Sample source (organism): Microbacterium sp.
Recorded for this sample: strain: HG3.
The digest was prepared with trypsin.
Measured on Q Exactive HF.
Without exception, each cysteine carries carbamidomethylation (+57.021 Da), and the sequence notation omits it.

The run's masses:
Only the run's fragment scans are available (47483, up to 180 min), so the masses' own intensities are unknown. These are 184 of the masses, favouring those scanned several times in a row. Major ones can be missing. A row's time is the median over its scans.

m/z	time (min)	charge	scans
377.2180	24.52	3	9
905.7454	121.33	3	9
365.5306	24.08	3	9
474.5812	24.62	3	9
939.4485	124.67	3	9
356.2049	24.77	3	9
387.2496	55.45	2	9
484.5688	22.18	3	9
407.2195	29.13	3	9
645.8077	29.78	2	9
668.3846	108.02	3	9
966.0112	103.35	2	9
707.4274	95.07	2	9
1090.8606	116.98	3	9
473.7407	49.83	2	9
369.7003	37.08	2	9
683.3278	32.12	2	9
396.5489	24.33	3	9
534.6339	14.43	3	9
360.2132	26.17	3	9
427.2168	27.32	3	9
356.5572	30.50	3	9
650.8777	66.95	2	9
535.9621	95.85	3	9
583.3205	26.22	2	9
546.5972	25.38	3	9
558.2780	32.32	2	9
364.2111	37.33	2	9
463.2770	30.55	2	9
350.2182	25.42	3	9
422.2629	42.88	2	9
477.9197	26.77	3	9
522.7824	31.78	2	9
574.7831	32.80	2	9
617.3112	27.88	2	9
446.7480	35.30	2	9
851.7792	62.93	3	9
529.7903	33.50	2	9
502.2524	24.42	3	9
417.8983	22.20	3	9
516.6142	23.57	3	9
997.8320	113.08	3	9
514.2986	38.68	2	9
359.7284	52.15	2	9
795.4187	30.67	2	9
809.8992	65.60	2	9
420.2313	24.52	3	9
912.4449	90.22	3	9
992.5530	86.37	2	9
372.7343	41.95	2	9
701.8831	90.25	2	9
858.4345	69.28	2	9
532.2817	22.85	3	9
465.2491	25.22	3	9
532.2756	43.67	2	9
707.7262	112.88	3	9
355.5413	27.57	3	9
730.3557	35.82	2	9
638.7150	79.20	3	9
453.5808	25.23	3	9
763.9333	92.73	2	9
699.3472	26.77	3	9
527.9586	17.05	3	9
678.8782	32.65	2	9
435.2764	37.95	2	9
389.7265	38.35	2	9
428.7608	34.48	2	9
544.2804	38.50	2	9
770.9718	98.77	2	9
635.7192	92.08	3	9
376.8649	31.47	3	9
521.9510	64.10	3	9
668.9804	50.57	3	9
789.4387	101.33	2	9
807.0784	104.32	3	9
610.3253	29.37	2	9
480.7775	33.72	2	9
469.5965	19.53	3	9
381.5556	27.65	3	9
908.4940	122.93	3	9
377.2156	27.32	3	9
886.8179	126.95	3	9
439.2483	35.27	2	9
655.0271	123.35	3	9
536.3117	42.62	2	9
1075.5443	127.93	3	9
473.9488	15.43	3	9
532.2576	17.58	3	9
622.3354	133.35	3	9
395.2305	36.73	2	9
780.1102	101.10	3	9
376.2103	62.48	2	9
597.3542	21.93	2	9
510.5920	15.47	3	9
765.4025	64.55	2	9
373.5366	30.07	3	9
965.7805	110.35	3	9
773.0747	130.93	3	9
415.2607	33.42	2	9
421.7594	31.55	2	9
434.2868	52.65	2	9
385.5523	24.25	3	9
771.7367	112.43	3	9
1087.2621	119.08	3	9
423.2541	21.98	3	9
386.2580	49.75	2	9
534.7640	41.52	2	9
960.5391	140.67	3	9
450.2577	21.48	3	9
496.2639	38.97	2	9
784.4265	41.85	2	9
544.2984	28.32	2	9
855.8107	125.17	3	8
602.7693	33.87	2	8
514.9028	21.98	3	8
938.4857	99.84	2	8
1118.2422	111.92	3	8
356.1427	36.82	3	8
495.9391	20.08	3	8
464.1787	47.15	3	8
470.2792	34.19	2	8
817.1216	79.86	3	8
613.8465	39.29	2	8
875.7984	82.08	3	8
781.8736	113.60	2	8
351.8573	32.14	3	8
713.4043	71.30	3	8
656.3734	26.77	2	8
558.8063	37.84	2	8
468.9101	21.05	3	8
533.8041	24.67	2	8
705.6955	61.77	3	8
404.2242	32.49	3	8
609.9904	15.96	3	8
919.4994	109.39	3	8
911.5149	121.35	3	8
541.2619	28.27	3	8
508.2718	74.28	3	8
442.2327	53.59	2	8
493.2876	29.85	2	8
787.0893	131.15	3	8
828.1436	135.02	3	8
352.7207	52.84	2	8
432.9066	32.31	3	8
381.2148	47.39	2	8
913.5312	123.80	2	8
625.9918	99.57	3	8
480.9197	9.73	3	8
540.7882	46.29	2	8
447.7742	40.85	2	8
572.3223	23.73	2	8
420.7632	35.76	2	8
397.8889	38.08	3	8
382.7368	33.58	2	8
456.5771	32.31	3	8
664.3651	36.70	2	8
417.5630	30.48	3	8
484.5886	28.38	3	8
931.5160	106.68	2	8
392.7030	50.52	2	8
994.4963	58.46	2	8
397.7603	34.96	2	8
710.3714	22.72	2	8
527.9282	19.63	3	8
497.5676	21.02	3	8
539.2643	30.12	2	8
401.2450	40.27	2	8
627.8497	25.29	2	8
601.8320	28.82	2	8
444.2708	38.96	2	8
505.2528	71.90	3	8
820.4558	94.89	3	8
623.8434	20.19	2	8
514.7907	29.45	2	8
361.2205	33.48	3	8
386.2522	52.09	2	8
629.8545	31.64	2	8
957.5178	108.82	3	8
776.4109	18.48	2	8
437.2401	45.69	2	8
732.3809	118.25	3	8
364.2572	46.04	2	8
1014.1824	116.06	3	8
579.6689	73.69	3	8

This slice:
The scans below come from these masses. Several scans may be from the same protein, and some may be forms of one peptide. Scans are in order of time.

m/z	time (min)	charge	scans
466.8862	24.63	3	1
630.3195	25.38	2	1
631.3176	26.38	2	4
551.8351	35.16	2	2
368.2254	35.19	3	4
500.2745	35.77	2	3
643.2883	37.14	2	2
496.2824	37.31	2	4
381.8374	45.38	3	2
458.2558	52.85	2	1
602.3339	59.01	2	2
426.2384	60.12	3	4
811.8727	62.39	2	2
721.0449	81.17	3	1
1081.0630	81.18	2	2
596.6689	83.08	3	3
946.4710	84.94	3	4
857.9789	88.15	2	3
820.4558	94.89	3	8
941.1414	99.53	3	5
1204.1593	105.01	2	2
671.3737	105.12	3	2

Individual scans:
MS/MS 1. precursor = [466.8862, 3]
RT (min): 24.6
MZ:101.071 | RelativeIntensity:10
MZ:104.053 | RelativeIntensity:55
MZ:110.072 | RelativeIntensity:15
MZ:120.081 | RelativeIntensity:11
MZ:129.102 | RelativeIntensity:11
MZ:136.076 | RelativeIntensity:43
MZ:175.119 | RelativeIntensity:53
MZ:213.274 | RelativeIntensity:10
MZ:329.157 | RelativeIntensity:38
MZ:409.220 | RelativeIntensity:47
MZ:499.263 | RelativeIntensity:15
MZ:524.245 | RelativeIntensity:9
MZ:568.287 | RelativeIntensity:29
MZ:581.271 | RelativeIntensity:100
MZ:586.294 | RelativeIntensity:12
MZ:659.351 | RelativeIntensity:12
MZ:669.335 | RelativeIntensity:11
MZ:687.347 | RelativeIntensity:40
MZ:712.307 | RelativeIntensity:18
Matched peaks:
  175.119 y1+ +R
  409.220 y3+ +YA
  524.245 y4+ +D
  581.271 y5+ +G
  712.307 y6+ +M
  329.157 b3+ +RGD
  499.263 b5+ +IG
  586.294 b6+ +S
  687.347 b7+ +T
  568.287 b6-H2O+
  669.335 b7-H2O+
  659.351 a7+
  104.053 immonium M
  136.076 immonium Y
Best candidate: RGDIGSTMGDYAR
Confidence: near certain
Not ruled out: n/a

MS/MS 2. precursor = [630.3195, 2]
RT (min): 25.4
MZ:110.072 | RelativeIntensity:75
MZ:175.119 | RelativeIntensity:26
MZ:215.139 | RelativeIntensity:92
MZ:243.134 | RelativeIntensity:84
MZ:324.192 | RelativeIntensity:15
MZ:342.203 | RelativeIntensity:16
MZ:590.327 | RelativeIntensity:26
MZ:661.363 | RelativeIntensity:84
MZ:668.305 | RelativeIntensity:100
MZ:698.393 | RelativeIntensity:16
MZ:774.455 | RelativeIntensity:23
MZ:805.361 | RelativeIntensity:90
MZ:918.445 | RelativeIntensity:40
Matched peaks:
  175.119 y1+ +R
  668.305 y6+
  805.361 y7+ +H
  918.445 y8+ +L
  243.134 b2+ +EI
  342.203 b3+ +V
  324.192 b3-H2O+
  215.139 a2+
  110.072 immonium H
Best candidate: EIVLHGYESGR
Confidence: very likely
Not ruled out: n/a

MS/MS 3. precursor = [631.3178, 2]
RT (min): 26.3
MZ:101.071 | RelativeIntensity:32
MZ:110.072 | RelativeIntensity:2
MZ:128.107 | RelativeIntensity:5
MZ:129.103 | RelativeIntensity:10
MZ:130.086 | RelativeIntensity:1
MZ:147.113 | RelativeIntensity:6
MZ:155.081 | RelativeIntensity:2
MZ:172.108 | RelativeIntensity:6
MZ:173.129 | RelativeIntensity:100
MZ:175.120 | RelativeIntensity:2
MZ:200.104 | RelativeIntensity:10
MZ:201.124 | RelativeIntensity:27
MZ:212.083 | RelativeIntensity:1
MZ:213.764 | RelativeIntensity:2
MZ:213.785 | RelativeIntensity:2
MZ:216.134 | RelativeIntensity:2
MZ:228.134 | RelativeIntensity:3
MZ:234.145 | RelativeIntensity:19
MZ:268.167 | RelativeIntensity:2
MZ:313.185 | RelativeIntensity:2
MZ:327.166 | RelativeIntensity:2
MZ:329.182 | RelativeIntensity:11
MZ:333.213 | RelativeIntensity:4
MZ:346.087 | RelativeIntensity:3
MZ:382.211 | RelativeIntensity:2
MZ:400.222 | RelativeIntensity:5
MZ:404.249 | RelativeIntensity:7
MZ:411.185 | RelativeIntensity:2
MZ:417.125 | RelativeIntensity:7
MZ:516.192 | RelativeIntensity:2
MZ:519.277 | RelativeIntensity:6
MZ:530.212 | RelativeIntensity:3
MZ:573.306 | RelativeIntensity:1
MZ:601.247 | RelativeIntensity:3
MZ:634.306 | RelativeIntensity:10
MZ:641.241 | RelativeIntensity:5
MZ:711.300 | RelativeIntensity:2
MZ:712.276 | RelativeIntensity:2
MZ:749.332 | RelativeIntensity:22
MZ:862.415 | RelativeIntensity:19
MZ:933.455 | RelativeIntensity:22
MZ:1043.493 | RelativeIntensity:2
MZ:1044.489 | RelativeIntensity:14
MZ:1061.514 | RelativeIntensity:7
Matched peaks:
  147.113 y1+ +K
  234.145 y2+ +S
  333.213 y3+ +V
  404.249 y4+ +A
  519.277 y5+ +D
  634.306 y6+ +D
  749.332 y7+ +D
  862.415 y8+ +L
  933.455 y9+ +A
  1061.514 y10+ +Q
  201.124 b2+ +TV
  329.182 b3+ +Q
  400.222 b4+ +A
  129.103 y1-H2O+
  130.086 y1-NH3+
  216.134 y2-H2O+
  1043.493 y10-H2O+
  1044.489 y10-NH3+
  382.211 b4-H2O+
  173.129 a2+
  172.108 internal-QA-CO
  200.104 internal-QA
  228.134 internal-VQ
  313.185 internal-QAL
  346.087 internal-DDD
  417.125 internal-DDDA
  101.071 immonium Q
Best candidate: TVQALDDDAVSK
Confidence: near certain
Not ruled out: n/a

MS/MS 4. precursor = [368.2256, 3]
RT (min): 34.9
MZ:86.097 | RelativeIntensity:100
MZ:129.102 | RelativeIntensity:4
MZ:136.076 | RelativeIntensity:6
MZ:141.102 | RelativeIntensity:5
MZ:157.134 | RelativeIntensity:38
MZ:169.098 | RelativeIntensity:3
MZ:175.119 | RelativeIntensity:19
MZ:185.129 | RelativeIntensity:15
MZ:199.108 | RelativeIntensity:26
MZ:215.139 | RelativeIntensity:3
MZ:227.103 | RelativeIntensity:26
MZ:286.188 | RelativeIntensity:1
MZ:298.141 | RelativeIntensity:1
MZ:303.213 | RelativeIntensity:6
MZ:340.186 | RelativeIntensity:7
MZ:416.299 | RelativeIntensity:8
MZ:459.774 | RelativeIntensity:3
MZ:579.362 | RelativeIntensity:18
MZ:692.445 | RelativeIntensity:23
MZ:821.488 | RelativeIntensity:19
Matched peaks:
  175.119 y1+ +R
  303.213 y2+ +K
  416.299 y3+ +L
  579.362 y4+ +Y
  692.445 y5+ +L
  821.488 y6+ +E
  459.774 y7++ +P
  185.129 b2+ +IA
  286.188 y2-NH3+
  157.134 a2+
  141.102 internal-AP-CO
  169.098 internal-AP
  199.108 internal-PE-CO
  227.103 internal-PE
  298.141 internal-APE
  340.186 internal-PEL
  86.097 immonium L/I
  136.076 immonium Y
Best candidate: IAPELYLKR
Confidence: near certain
Not ruled out: n/a
Source protein: Lysine--tRNA ligase (lysS, A0ACD4B866, Microbacterium maritypicum)

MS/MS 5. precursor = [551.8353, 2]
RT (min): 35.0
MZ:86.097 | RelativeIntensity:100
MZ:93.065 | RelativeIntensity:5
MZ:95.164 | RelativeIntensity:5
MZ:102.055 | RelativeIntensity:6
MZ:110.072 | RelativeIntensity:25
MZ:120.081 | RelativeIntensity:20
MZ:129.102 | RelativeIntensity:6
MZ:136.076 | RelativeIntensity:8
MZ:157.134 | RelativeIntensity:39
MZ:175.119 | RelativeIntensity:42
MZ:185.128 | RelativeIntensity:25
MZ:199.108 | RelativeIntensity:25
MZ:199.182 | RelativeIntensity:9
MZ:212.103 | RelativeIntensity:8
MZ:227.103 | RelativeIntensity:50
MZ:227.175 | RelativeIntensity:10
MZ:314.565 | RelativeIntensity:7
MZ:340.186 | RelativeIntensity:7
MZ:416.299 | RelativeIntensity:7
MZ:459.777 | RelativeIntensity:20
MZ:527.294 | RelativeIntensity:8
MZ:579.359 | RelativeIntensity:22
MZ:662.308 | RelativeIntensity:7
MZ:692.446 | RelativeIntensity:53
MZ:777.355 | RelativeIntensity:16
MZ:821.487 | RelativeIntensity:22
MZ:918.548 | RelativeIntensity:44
Same neutral mass as scan 4, at another charge and at about the same time. Shared peaks include that scan's b2+, y1+, y3+, y4+, y5+, y6+ and y7++.
Matched peaks:
  175.119 y1+ +R
  416.299 y3+ +LK
  579.359 y4+ +Y
  692.446 y5+ +L
  821.487 y6+ +E
  918.548 y7+ +P
  459.777 y7++
  185.128 b2+ +IA
  157.134 a2+
  199.108 internal-PE-CO
  227.103 internal-PE
  340.186 internal-PEL
  86.097 immonium L/I
  102.055 immonium E
  136.076 immonium Y
Best candidate: IAPELYLKR
Confidence: near certain
Not ruled out: n/a
Source protein: Lysine--tRNA ligase (lysS, A0ACD4B866, Microbacterium maritypicum)

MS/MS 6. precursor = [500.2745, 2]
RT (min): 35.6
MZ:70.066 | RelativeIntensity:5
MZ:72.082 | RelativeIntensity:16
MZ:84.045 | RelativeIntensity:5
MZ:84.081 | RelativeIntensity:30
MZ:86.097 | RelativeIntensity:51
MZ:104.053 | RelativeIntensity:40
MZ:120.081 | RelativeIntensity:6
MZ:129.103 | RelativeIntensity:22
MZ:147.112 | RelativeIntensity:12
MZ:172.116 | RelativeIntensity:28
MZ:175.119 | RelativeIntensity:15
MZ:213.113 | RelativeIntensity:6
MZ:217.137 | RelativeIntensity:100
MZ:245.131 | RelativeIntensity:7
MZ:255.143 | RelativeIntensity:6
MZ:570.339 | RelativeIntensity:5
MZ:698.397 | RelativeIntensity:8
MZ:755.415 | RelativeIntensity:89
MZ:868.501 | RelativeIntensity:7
Matched peaks:
  175.119 y1+ +R
  570.339 y5+
  698.397 y7+ +GA
  755.415 y8+ +G
  868.501 y9+ +L
  245.131 b2+ +ML
  255.143 y2-NH3+
  217.137 a2+
  70.066 immonium P
  86.097 immonium L/I
  104.053 immonium M
Best candidate: MLGGALNAPR
Confidence: near certain
Not ruled out: n/a

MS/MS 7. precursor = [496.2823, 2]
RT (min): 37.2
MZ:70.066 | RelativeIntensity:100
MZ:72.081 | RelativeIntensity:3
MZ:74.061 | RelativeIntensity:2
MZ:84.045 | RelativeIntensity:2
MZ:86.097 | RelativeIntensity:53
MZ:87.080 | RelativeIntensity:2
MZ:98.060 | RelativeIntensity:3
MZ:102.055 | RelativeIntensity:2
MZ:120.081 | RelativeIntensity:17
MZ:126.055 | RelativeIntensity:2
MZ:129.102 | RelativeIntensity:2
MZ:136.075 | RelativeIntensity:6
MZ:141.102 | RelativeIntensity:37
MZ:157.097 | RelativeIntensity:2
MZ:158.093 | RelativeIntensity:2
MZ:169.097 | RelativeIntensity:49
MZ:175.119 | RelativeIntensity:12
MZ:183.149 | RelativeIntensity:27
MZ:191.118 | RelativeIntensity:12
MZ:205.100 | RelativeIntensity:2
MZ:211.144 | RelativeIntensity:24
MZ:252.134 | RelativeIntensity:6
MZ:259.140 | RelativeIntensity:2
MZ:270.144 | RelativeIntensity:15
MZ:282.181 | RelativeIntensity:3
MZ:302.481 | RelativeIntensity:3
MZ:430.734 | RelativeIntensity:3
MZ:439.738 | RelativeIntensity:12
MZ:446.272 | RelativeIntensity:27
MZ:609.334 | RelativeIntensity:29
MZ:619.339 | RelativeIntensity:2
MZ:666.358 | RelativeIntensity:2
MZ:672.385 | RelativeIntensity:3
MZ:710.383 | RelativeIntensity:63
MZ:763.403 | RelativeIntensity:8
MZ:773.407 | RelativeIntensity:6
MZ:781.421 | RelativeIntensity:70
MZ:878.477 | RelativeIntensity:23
Matched peaks:
  175.119 y1+ +R
  446.272 y4+ +GLT
  609.334 y5+ +Y
  710.383 y6+ +T
  781.421 y7+ +A
  878.477 y8+ +P
  439.738 y8++
  211.144 b2+ +LP
  282.181 b3+ +A
  158.093 y1-NH3+
  259.140 y2-NH3+
  763.403 y7-H2O+
  430.734 y8-H2O++
  183.149 a2+
  141.102 internal-PA-CO
  169.097 internal-PA
  252.134 internal-PAT-H2O
  270.144 internal-PAT
  70.066 immonium P
  74.061 immonium T
  86.097 immonium L/I
  136.075 immonium Y
Best candidate: LPATYGLTR
Confidence: near certain
Not ruled out: n/a

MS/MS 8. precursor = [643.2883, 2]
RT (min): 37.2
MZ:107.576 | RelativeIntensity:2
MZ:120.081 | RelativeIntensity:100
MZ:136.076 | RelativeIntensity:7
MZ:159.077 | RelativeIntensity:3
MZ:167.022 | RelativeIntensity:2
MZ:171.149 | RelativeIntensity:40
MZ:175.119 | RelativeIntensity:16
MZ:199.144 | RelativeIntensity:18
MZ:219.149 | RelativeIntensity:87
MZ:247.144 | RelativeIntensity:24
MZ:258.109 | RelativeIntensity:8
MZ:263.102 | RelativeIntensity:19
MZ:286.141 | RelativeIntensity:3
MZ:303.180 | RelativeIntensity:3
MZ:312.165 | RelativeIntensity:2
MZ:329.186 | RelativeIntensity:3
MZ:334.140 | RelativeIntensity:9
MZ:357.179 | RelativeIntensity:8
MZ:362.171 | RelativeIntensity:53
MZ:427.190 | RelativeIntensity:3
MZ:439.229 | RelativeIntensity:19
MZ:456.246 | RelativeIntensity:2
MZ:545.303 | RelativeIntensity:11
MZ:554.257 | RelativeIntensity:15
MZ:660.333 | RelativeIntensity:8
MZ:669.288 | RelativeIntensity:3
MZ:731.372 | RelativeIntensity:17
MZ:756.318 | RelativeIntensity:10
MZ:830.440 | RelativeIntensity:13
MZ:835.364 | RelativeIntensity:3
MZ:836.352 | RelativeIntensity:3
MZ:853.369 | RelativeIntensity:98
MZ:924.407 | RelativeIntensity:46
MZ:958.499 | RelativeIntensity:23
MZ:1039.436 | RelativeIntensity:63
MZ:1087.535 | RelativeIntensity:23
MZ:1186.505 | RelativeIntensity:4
Matched peaks:
  175.119 y1+ +R
  439.229 y3+ +YT
  554.257 y4+ +D
  669.288 y5+ +D
  756.318 y6+ +S
  853.369 y7+ +P
  427.190 y7++
  924.407 y8+ +A
  1039.436 y9+ +D
  1186.505 y10+ +F
  247.144 b2+ +VF
  362.171 b3+ +D
  835.364 y7-H2O+
  836.352 y7-NH3+
  219.149 a2+
  263.102 internal-FD
  334.140 internal-FDA
  120.081 immonium F
  136.076 immonium Y
Best candidate: VFDAPSDDYTR
Confidence: near certain
Not ruled out: n/a
Source protein: ABC transporter ATP-binding protein (MLI01_02770, A0A4Y4B3W7, Microbacterium maritypicum)

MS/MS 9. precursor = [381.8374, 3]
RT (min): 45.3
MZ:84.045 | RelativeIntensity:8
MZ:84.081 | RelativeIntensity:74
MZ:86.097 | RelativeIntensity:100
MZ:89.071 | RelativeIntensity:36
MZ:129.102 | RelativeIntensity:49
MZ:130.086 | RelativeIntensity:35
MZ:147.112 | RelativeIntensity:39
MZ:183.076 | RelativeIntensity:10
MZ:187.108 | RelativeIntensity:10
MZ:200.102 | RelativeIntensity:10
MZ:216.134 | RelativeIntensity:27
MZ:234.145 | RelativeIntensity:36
Matched peaks:
  147.112 y1+ +K
  234.145 y2+ +S
  129.102 y1-H2O+
  130.086 y1-NH3+
  216.134 y2-H2O+
  84.045 immonium E-H2O
  84.081 immonium K-NH3
Best candidate: EYQEVM(+15.99)NSK
Confidence: likely
Not ruled out: n/a

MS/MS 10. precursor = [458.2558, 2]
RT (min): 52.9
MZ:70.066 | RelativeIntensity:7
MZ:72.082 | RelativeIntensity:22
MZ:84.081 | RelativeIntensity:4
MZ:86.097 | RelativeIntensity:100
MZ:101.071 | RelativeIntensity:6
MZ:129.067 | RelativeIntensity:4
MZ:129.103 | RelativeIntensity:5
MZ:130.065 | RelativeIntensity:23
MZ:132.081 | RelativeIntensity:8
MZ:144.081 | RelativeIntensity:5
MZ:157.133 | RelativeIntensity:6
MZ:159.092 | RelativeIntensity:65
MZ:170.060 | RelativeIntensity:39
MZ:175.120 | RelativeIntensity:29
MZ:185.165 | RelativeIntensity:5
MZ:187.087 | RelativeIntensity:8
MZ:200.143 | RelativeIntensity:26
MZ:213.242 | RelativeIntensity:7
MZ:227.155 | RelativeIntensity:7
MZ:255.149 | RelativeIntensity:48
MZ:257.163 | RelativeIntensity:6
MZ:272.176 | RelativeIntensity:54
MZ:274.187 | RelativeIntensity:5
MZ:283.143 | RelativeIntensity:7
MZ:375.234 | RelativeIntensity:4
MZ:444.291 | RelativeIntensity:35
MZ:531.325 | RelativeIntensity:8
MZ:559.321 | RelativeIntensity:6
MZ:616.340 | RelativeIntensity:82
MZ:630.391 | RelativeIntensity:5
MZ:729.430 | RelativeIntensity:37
Matched peaks:
  175.120 y1+ +R
  274.187 y2+ +V
  444.291 y4+ +AV
  559.321 y5+ +D
  616.340 y6+ +G
  729.430 y7+ +L
  257.163 y2-NH3+
  272.176 a2+
  72.082 immonium V
  86.097 immonium L/I
  159.092 immonium W
Best candidate: WLGDAVVR
Confidence: near certain
Not ruled out: n/a

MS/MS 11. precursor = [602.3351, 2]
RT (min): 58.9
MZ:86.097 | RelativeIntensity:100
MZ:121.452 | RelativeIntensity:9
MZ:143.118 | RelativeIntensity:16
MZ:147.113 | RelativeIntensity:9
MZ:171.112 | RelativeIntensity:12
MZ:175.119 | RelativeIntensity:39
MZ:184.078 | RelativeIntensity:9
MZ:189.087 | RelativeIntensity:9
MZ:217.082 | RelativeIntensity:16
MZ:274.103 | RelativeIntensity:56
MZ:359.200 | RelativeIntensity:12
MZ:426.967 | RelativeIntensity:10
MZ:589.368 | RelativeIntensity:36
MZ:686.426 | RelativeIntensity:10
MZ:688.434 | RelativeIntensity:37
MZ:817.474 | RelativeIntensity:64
Matched peaks:
  175.119 y1+ +R
  589.368 y5+
  688.434 y6+ +V
  817.474 y7+ +E
  217.082 b2+ +TD
  274.103 b3+ +G
  189.087 a2+
  143.118 internal-GI-CO
  171.112 internal-GI
  86.097 immonium L/I
Best candidate: TDGIEVTTLVR
Confidence: near certain
Not ruled out: n/a

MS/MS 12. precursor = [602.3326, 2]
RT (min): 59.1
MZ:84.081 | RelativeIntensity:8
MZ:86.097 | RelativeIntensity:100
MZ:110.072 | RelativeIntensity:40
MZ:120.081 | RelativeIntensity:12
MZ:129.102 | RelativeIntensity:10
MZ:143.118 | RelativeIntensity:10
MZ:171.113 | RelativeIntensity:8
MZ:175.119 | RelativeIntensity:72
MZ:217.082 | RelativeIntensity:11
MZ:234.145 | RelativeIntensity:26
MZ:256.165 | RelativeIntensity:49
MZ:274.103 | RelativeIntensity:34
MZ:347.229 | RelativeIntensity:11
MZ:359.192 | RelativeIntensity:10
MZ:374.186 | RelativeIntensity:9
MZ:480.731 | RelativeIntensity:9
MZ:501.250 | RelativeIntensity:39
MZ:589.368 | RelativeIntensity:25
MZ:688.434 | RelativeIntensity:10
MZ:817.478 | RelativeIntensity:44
Same precursor as scan 11 and at about the same time. Shared peaks include scan 11's b2+, b3+, y1+, y5+, y6+ and y7+.
Matched peaks:
  175.119 y1+ +R
  589.368 y5+
  688.434 y6+ +V
  817.478 y7+ +E
  217.082 b2+ +TD
  274.103 b3+ +G
  143.118 internal-GI-CO
  171.113 internal-GI
  86.097 immonium L/I
Best candidate: TDGIEVTTLVR
Confidence: near certain
Not ruled out: n/a

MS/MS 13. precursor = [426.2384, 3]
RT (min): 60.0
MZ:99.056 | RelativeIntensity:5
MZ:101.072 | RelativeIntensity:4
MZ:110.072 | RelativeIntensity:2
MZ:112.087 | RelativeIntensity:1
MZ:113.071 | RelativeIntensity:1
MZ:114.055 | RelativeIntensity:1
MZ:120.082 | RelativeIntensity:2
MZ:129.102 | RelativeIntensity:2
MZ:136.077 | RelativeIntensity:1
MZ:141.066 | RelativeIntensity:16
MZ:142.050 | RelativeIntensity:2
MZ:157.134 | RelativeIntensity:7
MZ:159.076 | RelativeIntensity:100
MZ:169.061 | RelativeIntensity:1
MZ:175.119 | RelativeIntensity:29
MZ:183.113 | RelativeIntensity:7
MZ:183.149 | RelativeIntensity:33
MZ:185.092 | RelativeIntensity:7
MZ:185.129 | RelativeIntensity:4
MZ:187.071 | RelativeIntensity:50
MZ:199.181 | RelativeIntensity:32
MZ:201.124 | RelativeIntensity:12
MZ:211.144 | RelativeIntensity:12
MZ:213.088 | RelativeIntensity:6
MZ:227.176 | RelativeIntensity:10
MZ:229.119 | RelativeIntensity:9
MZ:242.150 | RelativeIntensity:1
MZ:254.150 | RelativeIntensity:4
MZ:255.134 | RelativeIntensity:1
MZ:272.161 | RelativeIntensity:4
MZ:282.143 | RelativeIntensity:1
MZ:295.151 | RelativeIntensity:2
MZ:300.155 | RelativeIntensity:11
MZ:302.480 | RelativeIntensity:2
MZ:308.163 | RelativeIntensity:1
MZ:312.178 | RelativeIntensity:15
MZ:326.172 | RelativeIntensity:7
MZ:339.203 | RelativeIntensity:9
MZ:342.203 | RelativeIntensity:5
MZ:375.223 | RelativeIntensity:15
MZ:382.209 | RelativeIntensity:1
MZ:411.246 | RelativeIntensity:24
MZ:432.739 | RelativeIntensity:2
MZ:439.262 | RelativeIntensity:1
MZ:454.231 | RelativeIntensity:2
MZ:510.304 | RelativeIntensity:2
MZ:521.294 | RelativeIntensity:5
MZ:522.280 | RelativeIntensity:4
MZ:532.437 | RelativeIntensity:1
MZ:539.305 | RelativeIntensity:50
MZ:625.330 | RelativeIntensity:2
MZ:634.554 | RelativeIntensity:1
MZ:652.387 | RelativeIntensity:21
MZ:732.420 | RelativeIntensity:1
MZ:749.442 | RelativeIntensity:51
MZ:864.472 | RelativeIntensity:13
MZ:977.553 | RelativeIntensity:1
Matched peaks:
  175.119 y1+ +R
  312.178 y2+ +H
  411.246 y3+ +V
  539.305 y4+ +Q
  652.387 y5+ +L
  749.442 y6+ +P
  375.223 y6++
  864.472 y7+ +D
  432.739 y7++
  977.553 y8+ +L
  187.071 b2+ +DA
  300.155 b3+ +L
  295.151 y2-NH3+
  521.294 y4-H2O+
  522.280 y4-NH3+
  732.420 y6-NH3+
  169.061 b2-H2O+
  282.143 b3-H2O+
  159.076 a2+
  272.161 a3+
  157.134 internal-AL-CO
  183.149 internal-PL-CO
  185.092 internal-DP-CO
  185.129 internal-AL
  199.181 internal-LL-CO
  201.124 internal-LD-CO
  211.144 internal-PL
  213.088 internal-DP
  227.176 internal-LL
  229.119 internal-LD
  242.150 internal-LQ
  326.172 internal-LDP
  339.203 internal-PLQ
  342.203 internal-LLD
  454.231 internal-DPLQ
  101.072 immonium Q
  110.072 immonium H
  112.087 immonium R-NH3
Best candidate: DALLDPLQVHR
Confidence: near certain
Not ruled out: n/a
Source protein: ABC transporter ATP-binding protein (MLI01_02770, A0A4Y4B3W7, Microbacterium maritypicum)

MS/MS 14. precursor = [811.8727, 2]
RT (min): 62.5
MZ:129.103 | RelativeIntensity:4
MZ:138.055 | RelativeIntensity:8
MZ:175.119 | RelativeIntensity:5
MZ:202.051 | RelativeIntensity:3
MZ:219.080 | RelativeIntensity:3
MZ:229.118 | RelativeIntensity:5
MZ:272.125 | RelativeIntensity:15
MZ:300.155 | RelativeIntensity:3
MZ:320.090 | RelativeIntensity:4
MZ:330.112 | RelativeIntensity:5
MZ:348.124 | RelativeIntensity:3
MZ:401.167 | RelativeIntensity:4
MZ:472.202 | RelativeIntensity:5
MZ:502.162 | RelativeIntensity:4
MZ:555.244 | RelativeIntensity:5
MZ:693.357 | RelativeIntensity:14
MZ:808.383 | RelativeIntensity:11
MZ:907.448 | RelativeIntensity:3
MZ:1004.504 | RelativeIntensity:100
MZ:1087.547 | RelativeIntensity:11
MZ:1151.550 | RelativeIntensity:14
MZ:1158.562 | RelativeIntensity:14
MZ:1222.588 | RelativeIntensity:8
Matched peaks:
  175.119 y1+ +R
  693.357 y5+
  808.383 y6+ +D
  907.448 y7+ +V
  1004.504 y8+ +P
  1151.550 y9+ +M(+15.99)
  1222.588 y10+ +A
  272.125 b3+ +GDV
  401.167 b4+ +E
  472.202 b5+ +A
  1087.547 y9-CH4SO+
  555.244 b6-CH4SO+
  219.080 internal-AM(+15.99)
  229.118 internal-VE
  300.155 internal-VEA
  330.112 internal-EAM(+15.99)-H2O
  348.124 internal-EAM(+15.99)
Best candidate: GDVEAM(+15.99)PVDEEFLR
Confidence: near certain
Not ruled out: n/a
Source protein: Lysine--tRNA ligase (lysS, A0ACD4B866, Microbacterium maritypicum)

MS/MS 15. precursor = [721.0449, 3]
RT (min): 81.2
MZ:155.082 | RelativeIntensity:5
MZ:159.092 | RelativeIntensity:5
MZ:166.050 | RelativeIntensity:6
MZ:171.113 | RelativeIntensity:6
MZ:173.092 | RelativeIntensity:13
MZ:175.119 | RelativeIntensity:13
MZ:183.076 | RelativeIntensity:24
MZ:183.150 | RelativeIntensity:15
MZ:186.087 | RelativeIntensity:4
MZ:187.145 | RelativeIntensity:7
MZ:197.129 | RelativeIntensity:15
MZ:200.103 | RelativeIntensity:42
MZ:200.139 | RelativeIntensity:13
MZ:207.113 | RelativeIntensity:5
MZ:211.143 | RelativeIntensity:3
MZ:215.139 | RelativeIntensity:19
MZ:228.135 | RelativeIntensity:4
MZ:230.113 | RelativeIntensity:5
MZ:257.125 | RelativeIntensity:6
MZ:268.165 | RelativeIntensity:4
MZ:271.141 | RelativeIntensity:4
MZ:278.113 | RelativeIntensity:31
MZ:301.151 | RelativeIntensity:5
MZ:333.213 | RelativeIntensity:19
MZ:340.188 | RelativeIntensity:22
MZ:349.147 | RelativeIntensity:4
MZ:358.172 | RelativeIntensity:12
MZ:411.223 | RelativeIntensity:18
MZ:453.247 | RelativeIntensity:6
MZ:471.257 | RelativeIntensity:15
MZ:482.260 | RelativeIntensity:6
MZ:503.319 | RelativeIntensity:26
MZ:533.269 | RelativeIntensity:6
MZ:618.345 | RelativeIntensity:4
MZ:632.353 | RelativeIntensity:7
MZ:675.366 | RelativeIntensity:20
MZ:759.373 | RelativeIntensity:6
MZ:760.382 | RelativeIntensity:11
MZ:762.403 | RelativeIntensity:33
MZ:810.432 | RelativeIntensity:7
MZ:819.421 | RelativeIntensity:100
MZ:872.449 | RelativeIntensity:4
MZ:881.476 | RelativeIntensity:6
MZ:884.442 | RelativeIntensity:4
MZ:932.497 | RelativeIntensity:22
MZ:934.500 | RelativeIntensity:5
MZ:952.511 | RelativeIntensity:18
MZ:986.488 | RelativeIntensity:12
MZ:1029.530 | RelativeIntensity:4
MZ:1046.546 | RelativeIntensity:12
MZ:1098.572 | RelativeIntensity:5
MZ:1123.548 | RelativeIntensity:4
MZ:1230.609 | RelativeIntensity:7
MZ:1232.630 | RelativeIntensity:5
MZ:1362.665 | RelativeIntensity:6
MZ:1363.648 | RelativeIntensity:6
Matched peaks:
  333.213 y3+ +SVK
  503.319 y5+ +GL
  618.345 y6+ +D
  675.366 y7+ +G
  762.403 y8+ +S
  819.421 y9+ +G
  932.497 y10+ +L
  1046.546 y11+ +N
  215.139 b2+ +LT
  471.257 b5+ +AGQ
  810.432 b8+ +PLE
  881.476 b9+ +A
  952.511 b10+ +A
  1029.530 y11-NH3+
  197.129 b2-H2O+
  268.165 b3-H2O+
  453.247 b5-H2O+
  934.500 b10-H2O+
  187.145 a2+
  155.082 internal-TA-H2O
  171.113 internal-LG
  173.092 internal-TA
  183.150 internal-PL-CO
  186.087 internal-GQ
  200.139 internal-NL-CO
  211.143 internal-PL
  228.135 internal-NL
  230.113 internal-TAG
  257.125 internal-AGQ
  278.113 internal-YN
  340.188 internal-PLE
  358.172 internal-TAGQ
  411.223 internal-PLEA
  482.260 internal-PLEAA
Best candidate: LTAGQPLEAAYNLGSGDGLSVK
Confidence: near certain
Not ruled out: n/a

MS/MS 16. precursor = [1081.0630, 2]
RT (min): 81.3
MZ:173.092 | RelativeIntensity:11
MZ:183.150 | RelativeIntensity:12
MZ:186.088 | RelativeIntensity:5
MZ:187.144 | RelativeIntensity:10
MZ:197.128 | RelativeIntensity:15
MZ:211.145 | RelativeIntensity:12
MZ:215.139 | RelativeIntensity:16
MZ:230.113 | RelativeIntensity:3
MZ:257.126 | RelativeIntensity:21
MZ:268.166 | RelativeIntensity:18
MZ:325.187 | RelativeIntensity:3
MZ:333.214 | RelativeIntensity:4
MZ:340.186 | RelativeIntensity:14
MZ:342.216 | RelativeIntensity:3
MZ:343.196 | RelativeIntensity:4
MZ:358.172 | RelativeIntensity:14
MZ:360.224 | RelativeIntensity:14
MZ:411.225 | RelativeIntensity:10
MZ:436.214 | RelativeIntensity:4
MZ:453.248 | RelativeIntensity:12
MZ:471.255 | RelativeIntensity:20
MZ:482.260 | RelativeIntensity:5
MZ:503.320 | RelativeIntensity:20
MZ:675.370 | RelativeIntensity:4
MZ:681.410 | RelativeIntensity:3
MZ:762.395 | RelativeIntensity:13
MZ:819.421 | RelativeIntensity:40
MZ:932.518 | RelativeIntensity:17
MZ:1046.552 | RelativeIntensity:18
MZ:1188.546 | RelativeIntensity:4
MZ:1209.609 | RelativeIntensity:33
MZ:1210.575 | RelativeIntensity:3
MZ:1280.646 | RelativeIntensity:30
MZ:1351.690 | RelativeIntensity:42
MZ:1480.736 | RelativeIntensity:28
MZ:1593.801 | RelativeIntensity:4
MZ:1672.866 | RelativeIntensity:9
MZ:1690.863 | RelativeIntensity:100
The same neutral mass as scan 15, at another charge and at about the same time. The peaks in common include that scan's b5+, y3+, y5+, y7+, y8+, y9+, y10+ and y11+.
Matched peaks:
  333.214 y3+ +SVK
  503.320 y5+ +GL
  675.370 y7+ +GD
  762.395 y8+ +S
  819.421 y9+ +G
  932.518 y10+ +L
  1046.552 y11+ +N
  1209.609 y12+ +Y
  1280.646 y13+ +A
  1351.690 y14+ +A
  1480.736 y15+ +E
  1593.801 y16+ +L
  1690.863 y17+ +P
  215.139 b2+ +LT
  343.196 b4+ +AG
  471.255 b5+ +Q
  1672.866 y17-H2O+
  197.128 b2-H2O+
  268.166 b3-H2O+
  325.187 b4-H2O+
  453.248 b5-H2O+
  187.144 a2+
  173.092 internal-TA
  183.150 internal-PL-CO
  186.088 internal-GQ
  211.145 internal-PL
  230.113 internal-TAG
  257.126 internal-AGQ
  340.186 internal-PLE
  358.172 internal-TAGQ
  411.225 internal-PLEA
  482.260 internal-PLEAA
Best candidate: LTAGQPLEAAYNLGSGDGLSVK
Confidence: near certain
Not ruled out: n/a

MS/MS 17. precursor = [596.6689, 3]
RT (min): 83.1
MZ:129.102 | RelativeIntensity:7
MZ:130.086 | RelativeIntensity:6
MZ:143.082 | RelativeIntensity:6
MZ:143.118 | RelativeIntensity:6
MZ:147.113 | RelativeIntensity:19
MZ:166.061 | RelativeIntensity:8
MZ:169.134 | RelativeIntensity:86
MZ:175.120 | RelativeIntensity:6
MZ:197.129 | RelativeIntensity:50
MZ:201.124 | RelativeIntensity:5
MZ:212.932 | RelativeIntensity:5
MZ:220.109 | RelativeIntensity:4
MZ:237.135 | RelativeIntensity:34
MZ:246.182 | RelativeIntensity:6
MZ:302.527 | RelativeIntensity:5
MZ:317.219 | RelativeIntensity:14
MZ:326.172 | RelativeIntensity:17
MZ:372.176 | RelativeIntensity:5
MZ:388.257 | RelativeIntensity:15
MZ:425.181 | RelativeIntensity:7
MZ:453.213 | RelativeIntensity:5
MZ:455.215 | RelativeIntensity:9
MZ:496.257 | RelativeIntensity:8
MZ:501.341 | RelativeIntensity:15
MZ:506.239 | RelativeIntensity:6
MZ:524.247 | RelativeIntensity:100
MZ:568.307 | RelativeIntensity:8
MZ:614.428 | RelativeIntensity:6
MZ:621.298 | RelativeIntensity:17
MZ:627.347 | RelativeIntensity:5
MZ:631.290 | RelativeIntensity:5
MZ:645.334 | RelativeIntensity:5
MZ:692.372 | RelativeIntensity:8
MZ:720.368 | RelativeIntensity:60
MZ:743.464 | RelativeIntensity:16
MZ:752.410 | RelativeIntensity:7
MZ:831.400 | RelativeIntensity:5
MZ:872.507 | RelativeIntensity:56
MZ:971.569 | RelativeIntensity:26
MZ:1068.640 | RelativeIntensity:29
Matched peaks:
  147.113 y1+ +K
  246.182 y2+ +V
  317.219 y3+ +A
  388.257 y4+ +A
  501.341 y5+ +I
  614.428 y6+ +L
  743.464 y7+ +E
  872.507 y8+ +E
  971.569 y9+ +V
  1068.640 y10+ +P
  237.135 b2+ +VH
  453.213 b4+ +SE
  524.247 b5+ +A
  621.298 b6+ +P
  720.368 b7+ +V
  129.102 y1-H2O+
  130.086 y1-NH3+
  506.239 b5-H2O+
  692.372 a7+
  143.082 internal-AA
  169.134 internal-PV-CO
  197.129 internal-PV
  326.172 internal-PVE
  372.176 internal-EEL
  425.181 internal-HSEA
  455.215 internal-PVEE
Best candidate: VHSEAPVPVEELIAAVK
Confidence: near certain
Not ruled out: n/a

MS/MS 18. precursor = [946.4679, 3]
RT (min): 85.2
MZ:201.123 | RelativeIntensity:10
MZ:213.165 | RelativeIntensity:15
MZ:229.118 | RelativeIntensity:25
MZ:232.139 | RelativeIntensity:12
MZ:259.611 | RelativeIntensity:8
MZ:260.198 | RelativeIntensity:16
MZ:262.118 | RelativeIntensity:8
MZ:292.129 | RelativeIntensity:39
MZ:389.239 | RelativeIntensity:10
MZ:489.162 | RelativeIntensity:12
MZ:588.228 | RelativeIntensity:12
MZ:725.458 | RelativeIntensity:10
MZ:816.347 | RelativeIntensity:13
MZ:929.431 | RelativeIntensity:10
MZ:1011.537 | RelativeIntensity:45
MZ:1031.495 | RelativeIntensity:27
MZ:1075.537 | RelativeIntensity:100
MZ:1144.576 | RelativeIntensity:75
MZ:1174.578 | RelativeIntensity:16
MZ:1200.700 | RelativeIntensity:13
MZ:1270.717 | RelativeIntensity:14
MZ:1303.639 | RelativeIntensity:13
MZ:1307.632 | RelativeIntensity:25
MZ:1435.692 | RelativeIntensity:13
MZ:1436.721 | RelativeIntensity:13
Matched peaks:
  260.198 y2+ +IK
  389.239 y3+ +E
  1075.537 y9+
  1303.639 y11+ +EV
  1031.495 b9+
  1144.576 b10+ +I
  1307.632 b11+ +Y
  1435.692 b12+ +Q
  1011.537 y9-CH4SO+
  201.123 internal-EV-CO
  229.118 internal-EV
  292.129 internal-YQ
  489.162 internal-PM(+15.99)ED
Best candidate: KSTLEVEDEIYQVEVPM(+15.99)EDVVEIK
Confidence: very likely
Not ruled out: n/a

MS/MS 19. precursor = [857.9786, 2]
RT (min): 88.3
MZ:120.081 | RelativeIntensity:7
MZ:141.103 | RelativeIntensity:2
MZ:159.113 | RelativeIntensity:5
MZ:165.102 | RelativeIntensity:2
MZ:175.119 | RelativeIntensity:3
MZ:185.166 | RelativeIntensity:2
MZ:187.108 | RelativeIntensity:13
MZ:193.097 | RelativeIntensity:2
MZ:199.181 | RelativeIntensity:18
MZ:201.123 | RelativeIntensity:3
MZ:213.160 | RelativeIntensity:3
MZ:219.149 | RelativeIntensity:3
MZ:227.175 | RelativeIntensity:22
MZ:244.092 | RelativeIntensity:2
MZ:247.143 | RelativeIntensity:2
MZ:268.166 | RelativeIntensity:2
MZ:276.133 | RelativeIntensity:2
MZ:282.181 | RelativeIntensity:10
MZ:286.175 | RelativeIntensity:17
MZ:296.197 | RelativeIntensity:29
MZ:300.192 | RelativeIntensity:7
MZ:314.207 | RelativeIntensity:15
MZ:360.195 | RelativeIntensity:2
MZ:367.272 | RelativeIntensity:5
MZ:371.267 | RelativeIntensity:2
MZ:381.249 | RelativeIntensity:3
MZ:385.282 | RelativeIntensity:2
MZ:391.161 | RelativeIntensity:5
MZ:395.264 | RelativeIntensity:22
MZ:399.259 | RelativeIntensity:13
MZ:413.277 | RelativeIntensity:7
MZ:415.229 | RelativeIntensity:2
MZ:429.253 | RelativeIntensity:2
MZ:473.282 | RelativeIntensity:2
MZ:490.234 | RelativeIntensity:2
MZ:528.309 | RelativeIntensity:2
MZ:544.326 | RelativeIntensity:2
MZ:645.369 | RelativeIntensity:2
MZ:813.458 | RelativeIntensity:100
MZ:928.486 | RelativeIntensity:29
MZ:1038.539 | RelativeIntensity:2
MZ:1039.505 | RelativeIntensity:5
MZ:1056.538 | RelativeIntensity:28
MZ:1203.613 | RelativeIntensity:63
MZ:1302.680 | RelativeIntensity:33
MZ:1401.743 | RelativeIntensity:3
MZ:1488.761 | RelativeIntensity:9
Matched peaks:
  175.119 y1+ +R
  360.195 y3+ +NA
  473.282 y4+ +L
  544.326 y5+ +A
  645.369 y6+ +T
  813.458 y8+ +PA
  928.486 y9+ +D
  1056.538 y10+ +Q
  1203.613 y11+ +F
  1302.680 y12+ +V
  1401.743 y13+ +V
  1488.761 y14+ +S
  227.175 b2+ +IL
  314.207 b3+ +S
  413.277 b4+ +V
  1038.539 y10-H2O+
  1039.505 y10-NH3+
  296.197 b3-H2O+
  395.264 b4-H2O+
  199.181 a2+
  385.282 a4+
  159.113 internal-SV-CO
  187.108 internal-SV
  201.123 internal-LS
  219.149 internal-VF-CO
  244.092 internal-QD
  247.143 internal-VF
  268.166 internal-SVV-H2O
  276.133 internal-FQ
  282.181 internal-LSV-H2O
  286.175 internal-SVV
  300.192 internal-LSV
  391.161 internal-FQD
  399.259 internal-LSVV
  120.081 immonium F
Best candidate: ILSVVFQDPATALNAR
Confidence: near certain
Not ruled out: n/a
Source protein: ABC transporter ATP-binding protein (MLI01_02770, A0A4Y4B3W7, Microbacterium maritypicum)

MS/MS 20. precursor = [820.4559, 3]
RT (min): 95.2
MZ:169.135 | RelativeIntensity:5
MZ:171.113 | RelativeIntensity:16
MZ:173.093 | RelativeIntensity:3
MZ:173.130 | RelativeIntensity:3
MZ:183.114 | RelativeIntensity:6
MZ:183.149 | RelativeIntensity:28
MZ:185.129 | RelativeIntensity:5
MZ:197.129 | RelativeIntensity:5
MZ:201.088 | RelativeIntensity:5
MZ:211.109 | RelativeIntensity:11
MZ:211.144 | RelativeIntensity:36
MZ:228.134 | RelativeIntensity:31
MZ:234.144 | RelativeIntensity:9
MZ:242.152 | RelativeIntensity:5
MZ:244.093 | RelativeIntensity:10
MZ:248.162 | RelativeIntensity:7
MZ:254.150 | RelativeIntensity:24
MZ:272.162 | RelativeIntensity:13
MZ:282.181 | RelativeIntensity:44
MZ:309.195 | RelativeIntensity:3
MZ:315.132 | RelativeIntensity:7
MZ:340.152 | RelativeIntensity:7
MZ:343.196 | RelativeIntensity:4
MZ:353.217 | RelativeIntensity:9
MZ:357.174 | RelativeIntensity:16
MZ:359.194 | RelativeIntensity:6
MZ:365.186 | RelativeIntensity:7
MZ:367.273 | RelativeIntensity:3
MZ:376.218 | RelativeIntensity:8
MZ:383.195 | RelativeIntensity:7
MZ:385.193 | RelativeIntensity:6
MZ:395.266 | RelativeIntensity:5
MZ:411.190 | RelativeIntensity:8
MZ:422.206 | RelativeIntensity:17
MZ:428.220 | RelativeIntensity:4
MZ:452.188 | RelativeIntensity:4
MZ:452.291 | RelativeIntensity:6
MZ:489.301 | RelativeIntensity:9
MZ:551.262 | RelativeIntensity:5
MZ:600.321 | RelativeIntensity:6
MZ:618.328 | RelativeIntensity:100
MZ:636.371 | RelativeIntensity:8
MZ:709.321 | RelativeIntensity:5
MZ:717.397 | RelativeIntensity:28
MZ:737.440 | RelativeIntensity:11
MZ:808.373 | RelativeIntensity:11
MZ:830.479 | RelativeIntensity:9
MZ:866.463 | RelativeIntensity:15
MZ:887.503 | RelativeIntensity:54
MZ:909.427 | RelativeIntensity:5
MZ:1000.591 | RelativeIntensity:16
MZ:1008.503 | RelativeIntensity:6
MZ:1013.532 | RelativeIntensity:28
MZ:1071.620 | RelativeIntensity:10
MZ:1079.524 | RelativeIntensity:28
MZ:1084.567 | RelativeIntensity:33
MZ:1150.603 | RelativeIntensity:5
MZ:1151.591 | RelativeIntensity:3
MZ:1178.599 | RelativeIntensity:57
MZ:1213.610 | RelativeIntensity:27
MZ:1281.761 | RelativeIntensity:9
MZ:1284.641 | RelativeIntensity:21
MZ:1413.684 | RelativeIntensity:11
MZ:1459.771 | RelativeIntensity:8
Matched peaks:
  234.144 y2+ +SK
  365.186 y3+ +M
  422.206 y4+ +G
  618.328 y6+ +PV
  717.397 y7+ +V
  830.479 y8+ +I
  887.503 y9+ +G
  1000.591 y10+ +L
  1071.620 y11+ +A
  1281.761 y13+ +PL
  171.113 b2+ +VA
  272.162 b3+ +T
  1079.524 b10+
  1178.599 b11+ +V
  1459.771 b14+ +PLA
  600.321 y6-H2O+
  254.150 b3-H2O+
  353.217 b4-H2O+
  1150.603 a11+
  169.135 internal-VP-CO
  173.093 internal-AT
  183.149 internal-PL-CO
  185.129 internal-LA
  197.129 internal-VP
  211.144 internal-PL
  242.152 internal-ALG
  282.181 internal-PLA
  343.196 internal-ATVA
  385.193 internal-PVGM
  395.266 internal-PLAL
  452.188 internal-ANHE
  452.291 internal-PLALG
Best candidate: VATVAWANHEVPLALGIVPVGMSK
Confidence: near certain
Not ruled out: n/a
Source protein: Iron-siderophore ABC transporter substrate-binding protein (PWF71_01890, A0AAJ6APB2, Microbacterium maritypicum)

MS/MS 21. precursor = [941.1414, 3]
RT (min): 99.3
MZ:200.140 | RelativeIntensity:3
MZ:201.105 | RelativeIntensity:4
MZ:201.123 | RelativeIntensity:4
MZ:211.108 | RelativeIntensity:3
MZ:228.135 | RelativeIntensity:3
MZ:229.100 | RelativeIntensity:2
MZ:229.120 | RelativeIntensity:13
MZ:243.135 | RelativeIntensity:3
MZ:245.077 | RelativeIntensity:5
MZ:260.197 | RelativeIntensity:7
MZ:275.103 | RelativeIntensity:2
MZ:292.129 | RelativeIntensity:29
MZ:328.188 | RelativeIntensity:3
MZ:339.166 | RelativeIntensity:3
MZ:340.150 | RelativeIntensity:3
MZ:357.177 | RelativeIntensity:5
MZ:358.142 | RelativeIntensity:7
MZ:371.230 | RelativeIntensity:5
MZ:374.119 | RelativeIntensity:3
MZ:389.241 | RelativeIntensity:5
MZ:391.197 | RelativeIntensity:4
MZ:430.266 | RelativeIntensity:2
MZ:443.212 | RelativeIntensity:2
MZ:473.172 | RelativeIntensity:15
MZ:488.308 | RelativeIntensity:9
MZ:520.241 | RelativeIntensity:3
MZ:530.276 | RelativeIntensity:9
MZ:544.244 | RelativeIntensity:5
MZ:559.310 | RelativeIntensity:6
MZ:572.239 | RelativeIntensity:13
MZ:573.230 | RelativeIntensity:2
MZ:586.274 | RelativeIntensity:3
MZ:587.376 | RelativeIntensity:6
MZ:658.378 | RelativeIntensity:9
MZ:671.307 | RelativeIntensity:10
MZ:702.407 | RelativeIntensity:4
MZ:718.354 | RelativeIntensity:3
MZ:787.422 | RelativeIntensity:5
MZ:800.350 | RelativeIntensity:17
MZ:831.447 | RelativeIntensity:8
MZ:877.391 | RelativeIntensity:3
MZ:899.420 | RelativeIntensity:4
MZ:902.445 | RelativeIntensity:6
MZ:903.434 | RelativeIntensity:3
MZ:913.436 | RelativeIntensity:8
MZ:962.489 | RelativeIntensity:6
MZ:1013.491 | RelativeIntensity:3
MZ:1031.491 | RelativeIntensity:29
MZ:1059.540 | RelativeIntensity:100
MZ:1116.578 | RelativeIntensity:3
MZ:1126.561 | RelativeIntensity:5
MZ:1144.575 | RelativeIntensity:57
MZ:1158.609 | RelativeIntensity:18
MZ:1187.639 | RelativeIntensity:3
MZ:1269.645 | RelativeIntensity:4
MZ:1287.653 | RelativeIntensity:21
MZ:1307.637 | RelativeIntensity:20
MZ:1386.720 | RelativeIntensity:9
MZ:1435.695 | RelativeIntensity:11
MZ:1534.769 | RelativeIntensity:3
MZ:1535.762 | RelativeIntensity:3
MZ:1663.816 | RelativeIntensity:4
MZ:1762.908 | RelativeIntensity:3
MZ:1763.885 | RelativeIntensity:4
Against scan 18, this peptide measures about 15.98 Da lighter. Shared peaks include that scan's b9+, b10+, b11+, b12+, y2+ and y3+. Moved by the same mass: that scan's y9+ to 1059.540, y11+ to 1287.653.
Matched peaks:
  260.197 y2+ +IK
  389.241 y3+ +E
  488.308 y4+ +V
  587.376 y5+ +V
  702.407 y6+ +D
  831.447 y7+ +E
  962.489 y8+ +M
  1059.540 y9+ +P
  530.276 y9++
  1158.609 y10+ +V
  1287.653 y11+ +E
  1386.720 y12+ +V
  430.266 b4+
  559.310 b5+ +E
  658.378 b6+ +V
  787.422 b7+ +E
  902.445 b8+ +D
  1031.491 b9+ +E
  1144.575 b10+ +I
  1307.637 b11+ +Y
  1435.695 b12+ +Q
  718.354 b12++
  1534.769 b13+ +V
  1663.816 b14+ +E
  371.230 y3-H2O+
  1269.645 y11-H2O+
  443.212 b8-NH3++
  1126.561 b10-H2O+
  1116.578 a10+
  200.140 internal-QV-CO
  201.105 internal-PM-CO
  201.123 internal-EV-CO
  211.108 internal-EV-H2O
  228.135 internal-QV
  229.100 internal-PM
  229.120 internal-EV
  243.135 internal-LE
  245.077 internal-ED
  292.129 internal-YQ
  328.188 internal-VEV
  339.166 internal-QVE-H2O
  357.177 internal-QVE
  358.142 internal-PME
  374.119 internal-EDE
  391.197 internal-YQV
  473.172 internal-PMED
  520.241 internal-YQVE
  572.239 internal-PMEDV
  671.307 internal-PMEDVV
  1535.762 b13+ isotope
Best candidate: KSTLEVEDEIYQVEVPMEDVVEIK
Confidence: near certain
Not ruled out: n/a

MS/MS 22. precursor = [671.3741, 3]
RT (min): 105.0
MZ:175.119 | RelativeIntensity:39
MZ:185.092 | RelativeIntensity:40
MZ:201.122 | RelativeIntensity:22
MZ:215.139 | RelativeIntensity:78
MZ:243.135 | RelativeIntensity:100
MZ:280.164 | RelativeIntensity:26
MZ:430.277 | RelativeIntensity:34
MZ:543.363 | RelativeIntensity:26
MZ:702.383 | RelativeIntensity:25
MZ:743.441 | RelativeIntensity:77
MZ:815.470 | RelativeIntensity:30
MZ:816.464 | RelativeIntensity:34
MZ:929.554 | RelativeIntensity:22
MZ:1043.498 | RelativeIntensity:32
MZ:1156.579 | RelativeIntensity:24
Matched peaks:
  175.119 y1+ +R
  430.277 y4+ +AAL
  543.363 y5+ +I
  743.441 y7+ +AE
  243.135 b2+ +IE
  1043.498 b9+
  1156.579 b10+ +L
  215.139 a2+
Best candidate: IELESERDALLAEIAALR
Confidence: very likely
Not ruled out: n/a

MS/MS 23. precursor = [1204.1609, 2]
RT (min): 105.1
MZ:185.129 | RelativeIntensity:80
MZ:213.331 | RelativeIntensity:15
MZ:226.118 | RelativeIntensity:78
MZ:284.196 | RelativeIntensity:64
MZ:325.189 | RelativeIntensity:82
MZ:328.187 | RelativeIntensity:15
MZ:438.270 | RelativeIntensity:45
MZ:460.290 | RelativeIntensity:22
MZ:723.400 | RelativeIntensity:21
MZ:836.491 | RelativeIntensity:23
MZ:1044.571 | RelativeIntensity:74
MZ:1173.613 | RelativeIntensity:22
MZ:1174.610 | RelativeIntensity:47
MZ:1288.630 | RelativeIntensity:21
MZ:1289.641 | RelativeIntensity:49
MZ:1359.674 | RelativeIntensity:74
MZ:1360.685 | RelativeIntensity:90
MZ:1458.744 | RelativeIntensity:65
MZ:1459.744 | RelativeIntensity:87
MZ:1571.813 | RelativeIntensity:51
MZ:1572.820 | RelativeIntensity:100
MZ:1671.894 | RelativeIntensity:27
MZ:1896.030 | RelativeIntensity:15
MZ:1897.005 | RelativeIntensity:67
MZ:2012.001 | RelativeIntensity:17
Matched peaks:
  460.290 y4+
  1044.571 y10+
  1173.613 y11+ +E
  1288.630 y12+ +D
  1359.674 y13+ +A
  1458.744 y14+ +V
  1571.813 y15+ +I
  1896.030 y18+ +PQV
  185.129 b2+ +AL
  284.196 b3+ +V
  836.491 b8+
  226.118 internal-PQ
  325.189 internal-PQV
  328.187 internal-VLD
  438.270 internal-PQVI
  1360.685 y13+ isotope
  1459.744 y14+ isotope
Best candidate: ALVLDPQVIVADEPTSALDVSVR
Confidence: very likely
Not ruled out: n/a
Source protein: ABC transporter ATP-binding protein (MLI01_02770, A0A4Y4B3W7, Microbacterium maritypicum)

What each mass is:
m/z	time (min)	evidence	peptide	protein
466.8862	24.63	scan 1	RGDIGSTMGDYAR	-
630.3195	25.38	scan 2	EIVLHGYESGR	-
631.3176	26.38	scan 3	TVQALDDDAVSK	-
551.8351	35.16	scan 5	IAPELYLKR	lysS
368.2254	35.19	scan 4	IAPELYLKR	lysS
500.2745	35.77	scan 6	MLGGALNAPR	-
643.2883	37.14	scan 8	VFDAPSDDYTR	ABC transporter ATP-binding protein (A0A4Y4B3W7)
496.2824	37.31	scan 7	LPATYGLTR	-
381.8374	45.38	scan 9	EYQEVM(+15.99)NSK (uncertain)	-
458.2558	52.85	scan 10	WLGDAVVR	-
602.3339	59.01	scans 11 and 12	TDGIEVTTLVR	-
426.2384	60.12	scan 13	DALLDPLQVHR	ABC transporter ATP-binding protein (A0A4Y4B3W7)
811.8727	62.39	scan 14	GDVEAM(+15.99)PVDEEFLR	lysS
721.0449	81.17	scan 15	LTAGQPLEAAYNLGSGDGLSVK	-
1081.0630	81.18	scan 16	LTAGQPLEAAYNLGSGDGLSVK	-
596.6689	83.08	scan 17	VHSEAPVPVEELIAAVK	-
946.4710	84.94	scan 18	KSTLEVEDEIYQVEVPM(+15.99)EDVVEIK	-
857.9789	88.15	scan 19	ILSVVFQDPATALNAR	ABC transporter ATP-binding protein (A0A4Y4B3W7)
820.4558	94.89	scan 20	VATVAWANHEVPLALGIVPVGMSK	Iron-siderophore ABC transporter substrate-binding protein (A0AAJ6APB2)
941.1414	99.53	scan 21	KSTLEVEDEIYQVEVPMEDVVEIK	-
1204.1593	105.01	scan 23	ALVLDPQVIVADEPTSALDVSVR	ABC transporter ATP-binding protein (A0A4Y4B3W7)
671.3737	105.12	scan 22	IELESERDALLAEIAALR	-

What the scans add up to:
- Scans 4, 5 and 14: 2 peptides of Lysine--tRNA ligase (lysS, A0ACD4B866, Microbacterium maritypicum). These scans cover residues 247-255 and 459-472 of its 510 residues.
- Scans 8, 13, 19 and 23: 4 peptides of ABC transporter ATP-binding protein (MLI01_02770, A0A4Y4B3W7, Microbacterium maritypicum). These scans cover residues 93-108, 113-123, 168-190 and 242-252 of its 266 residues.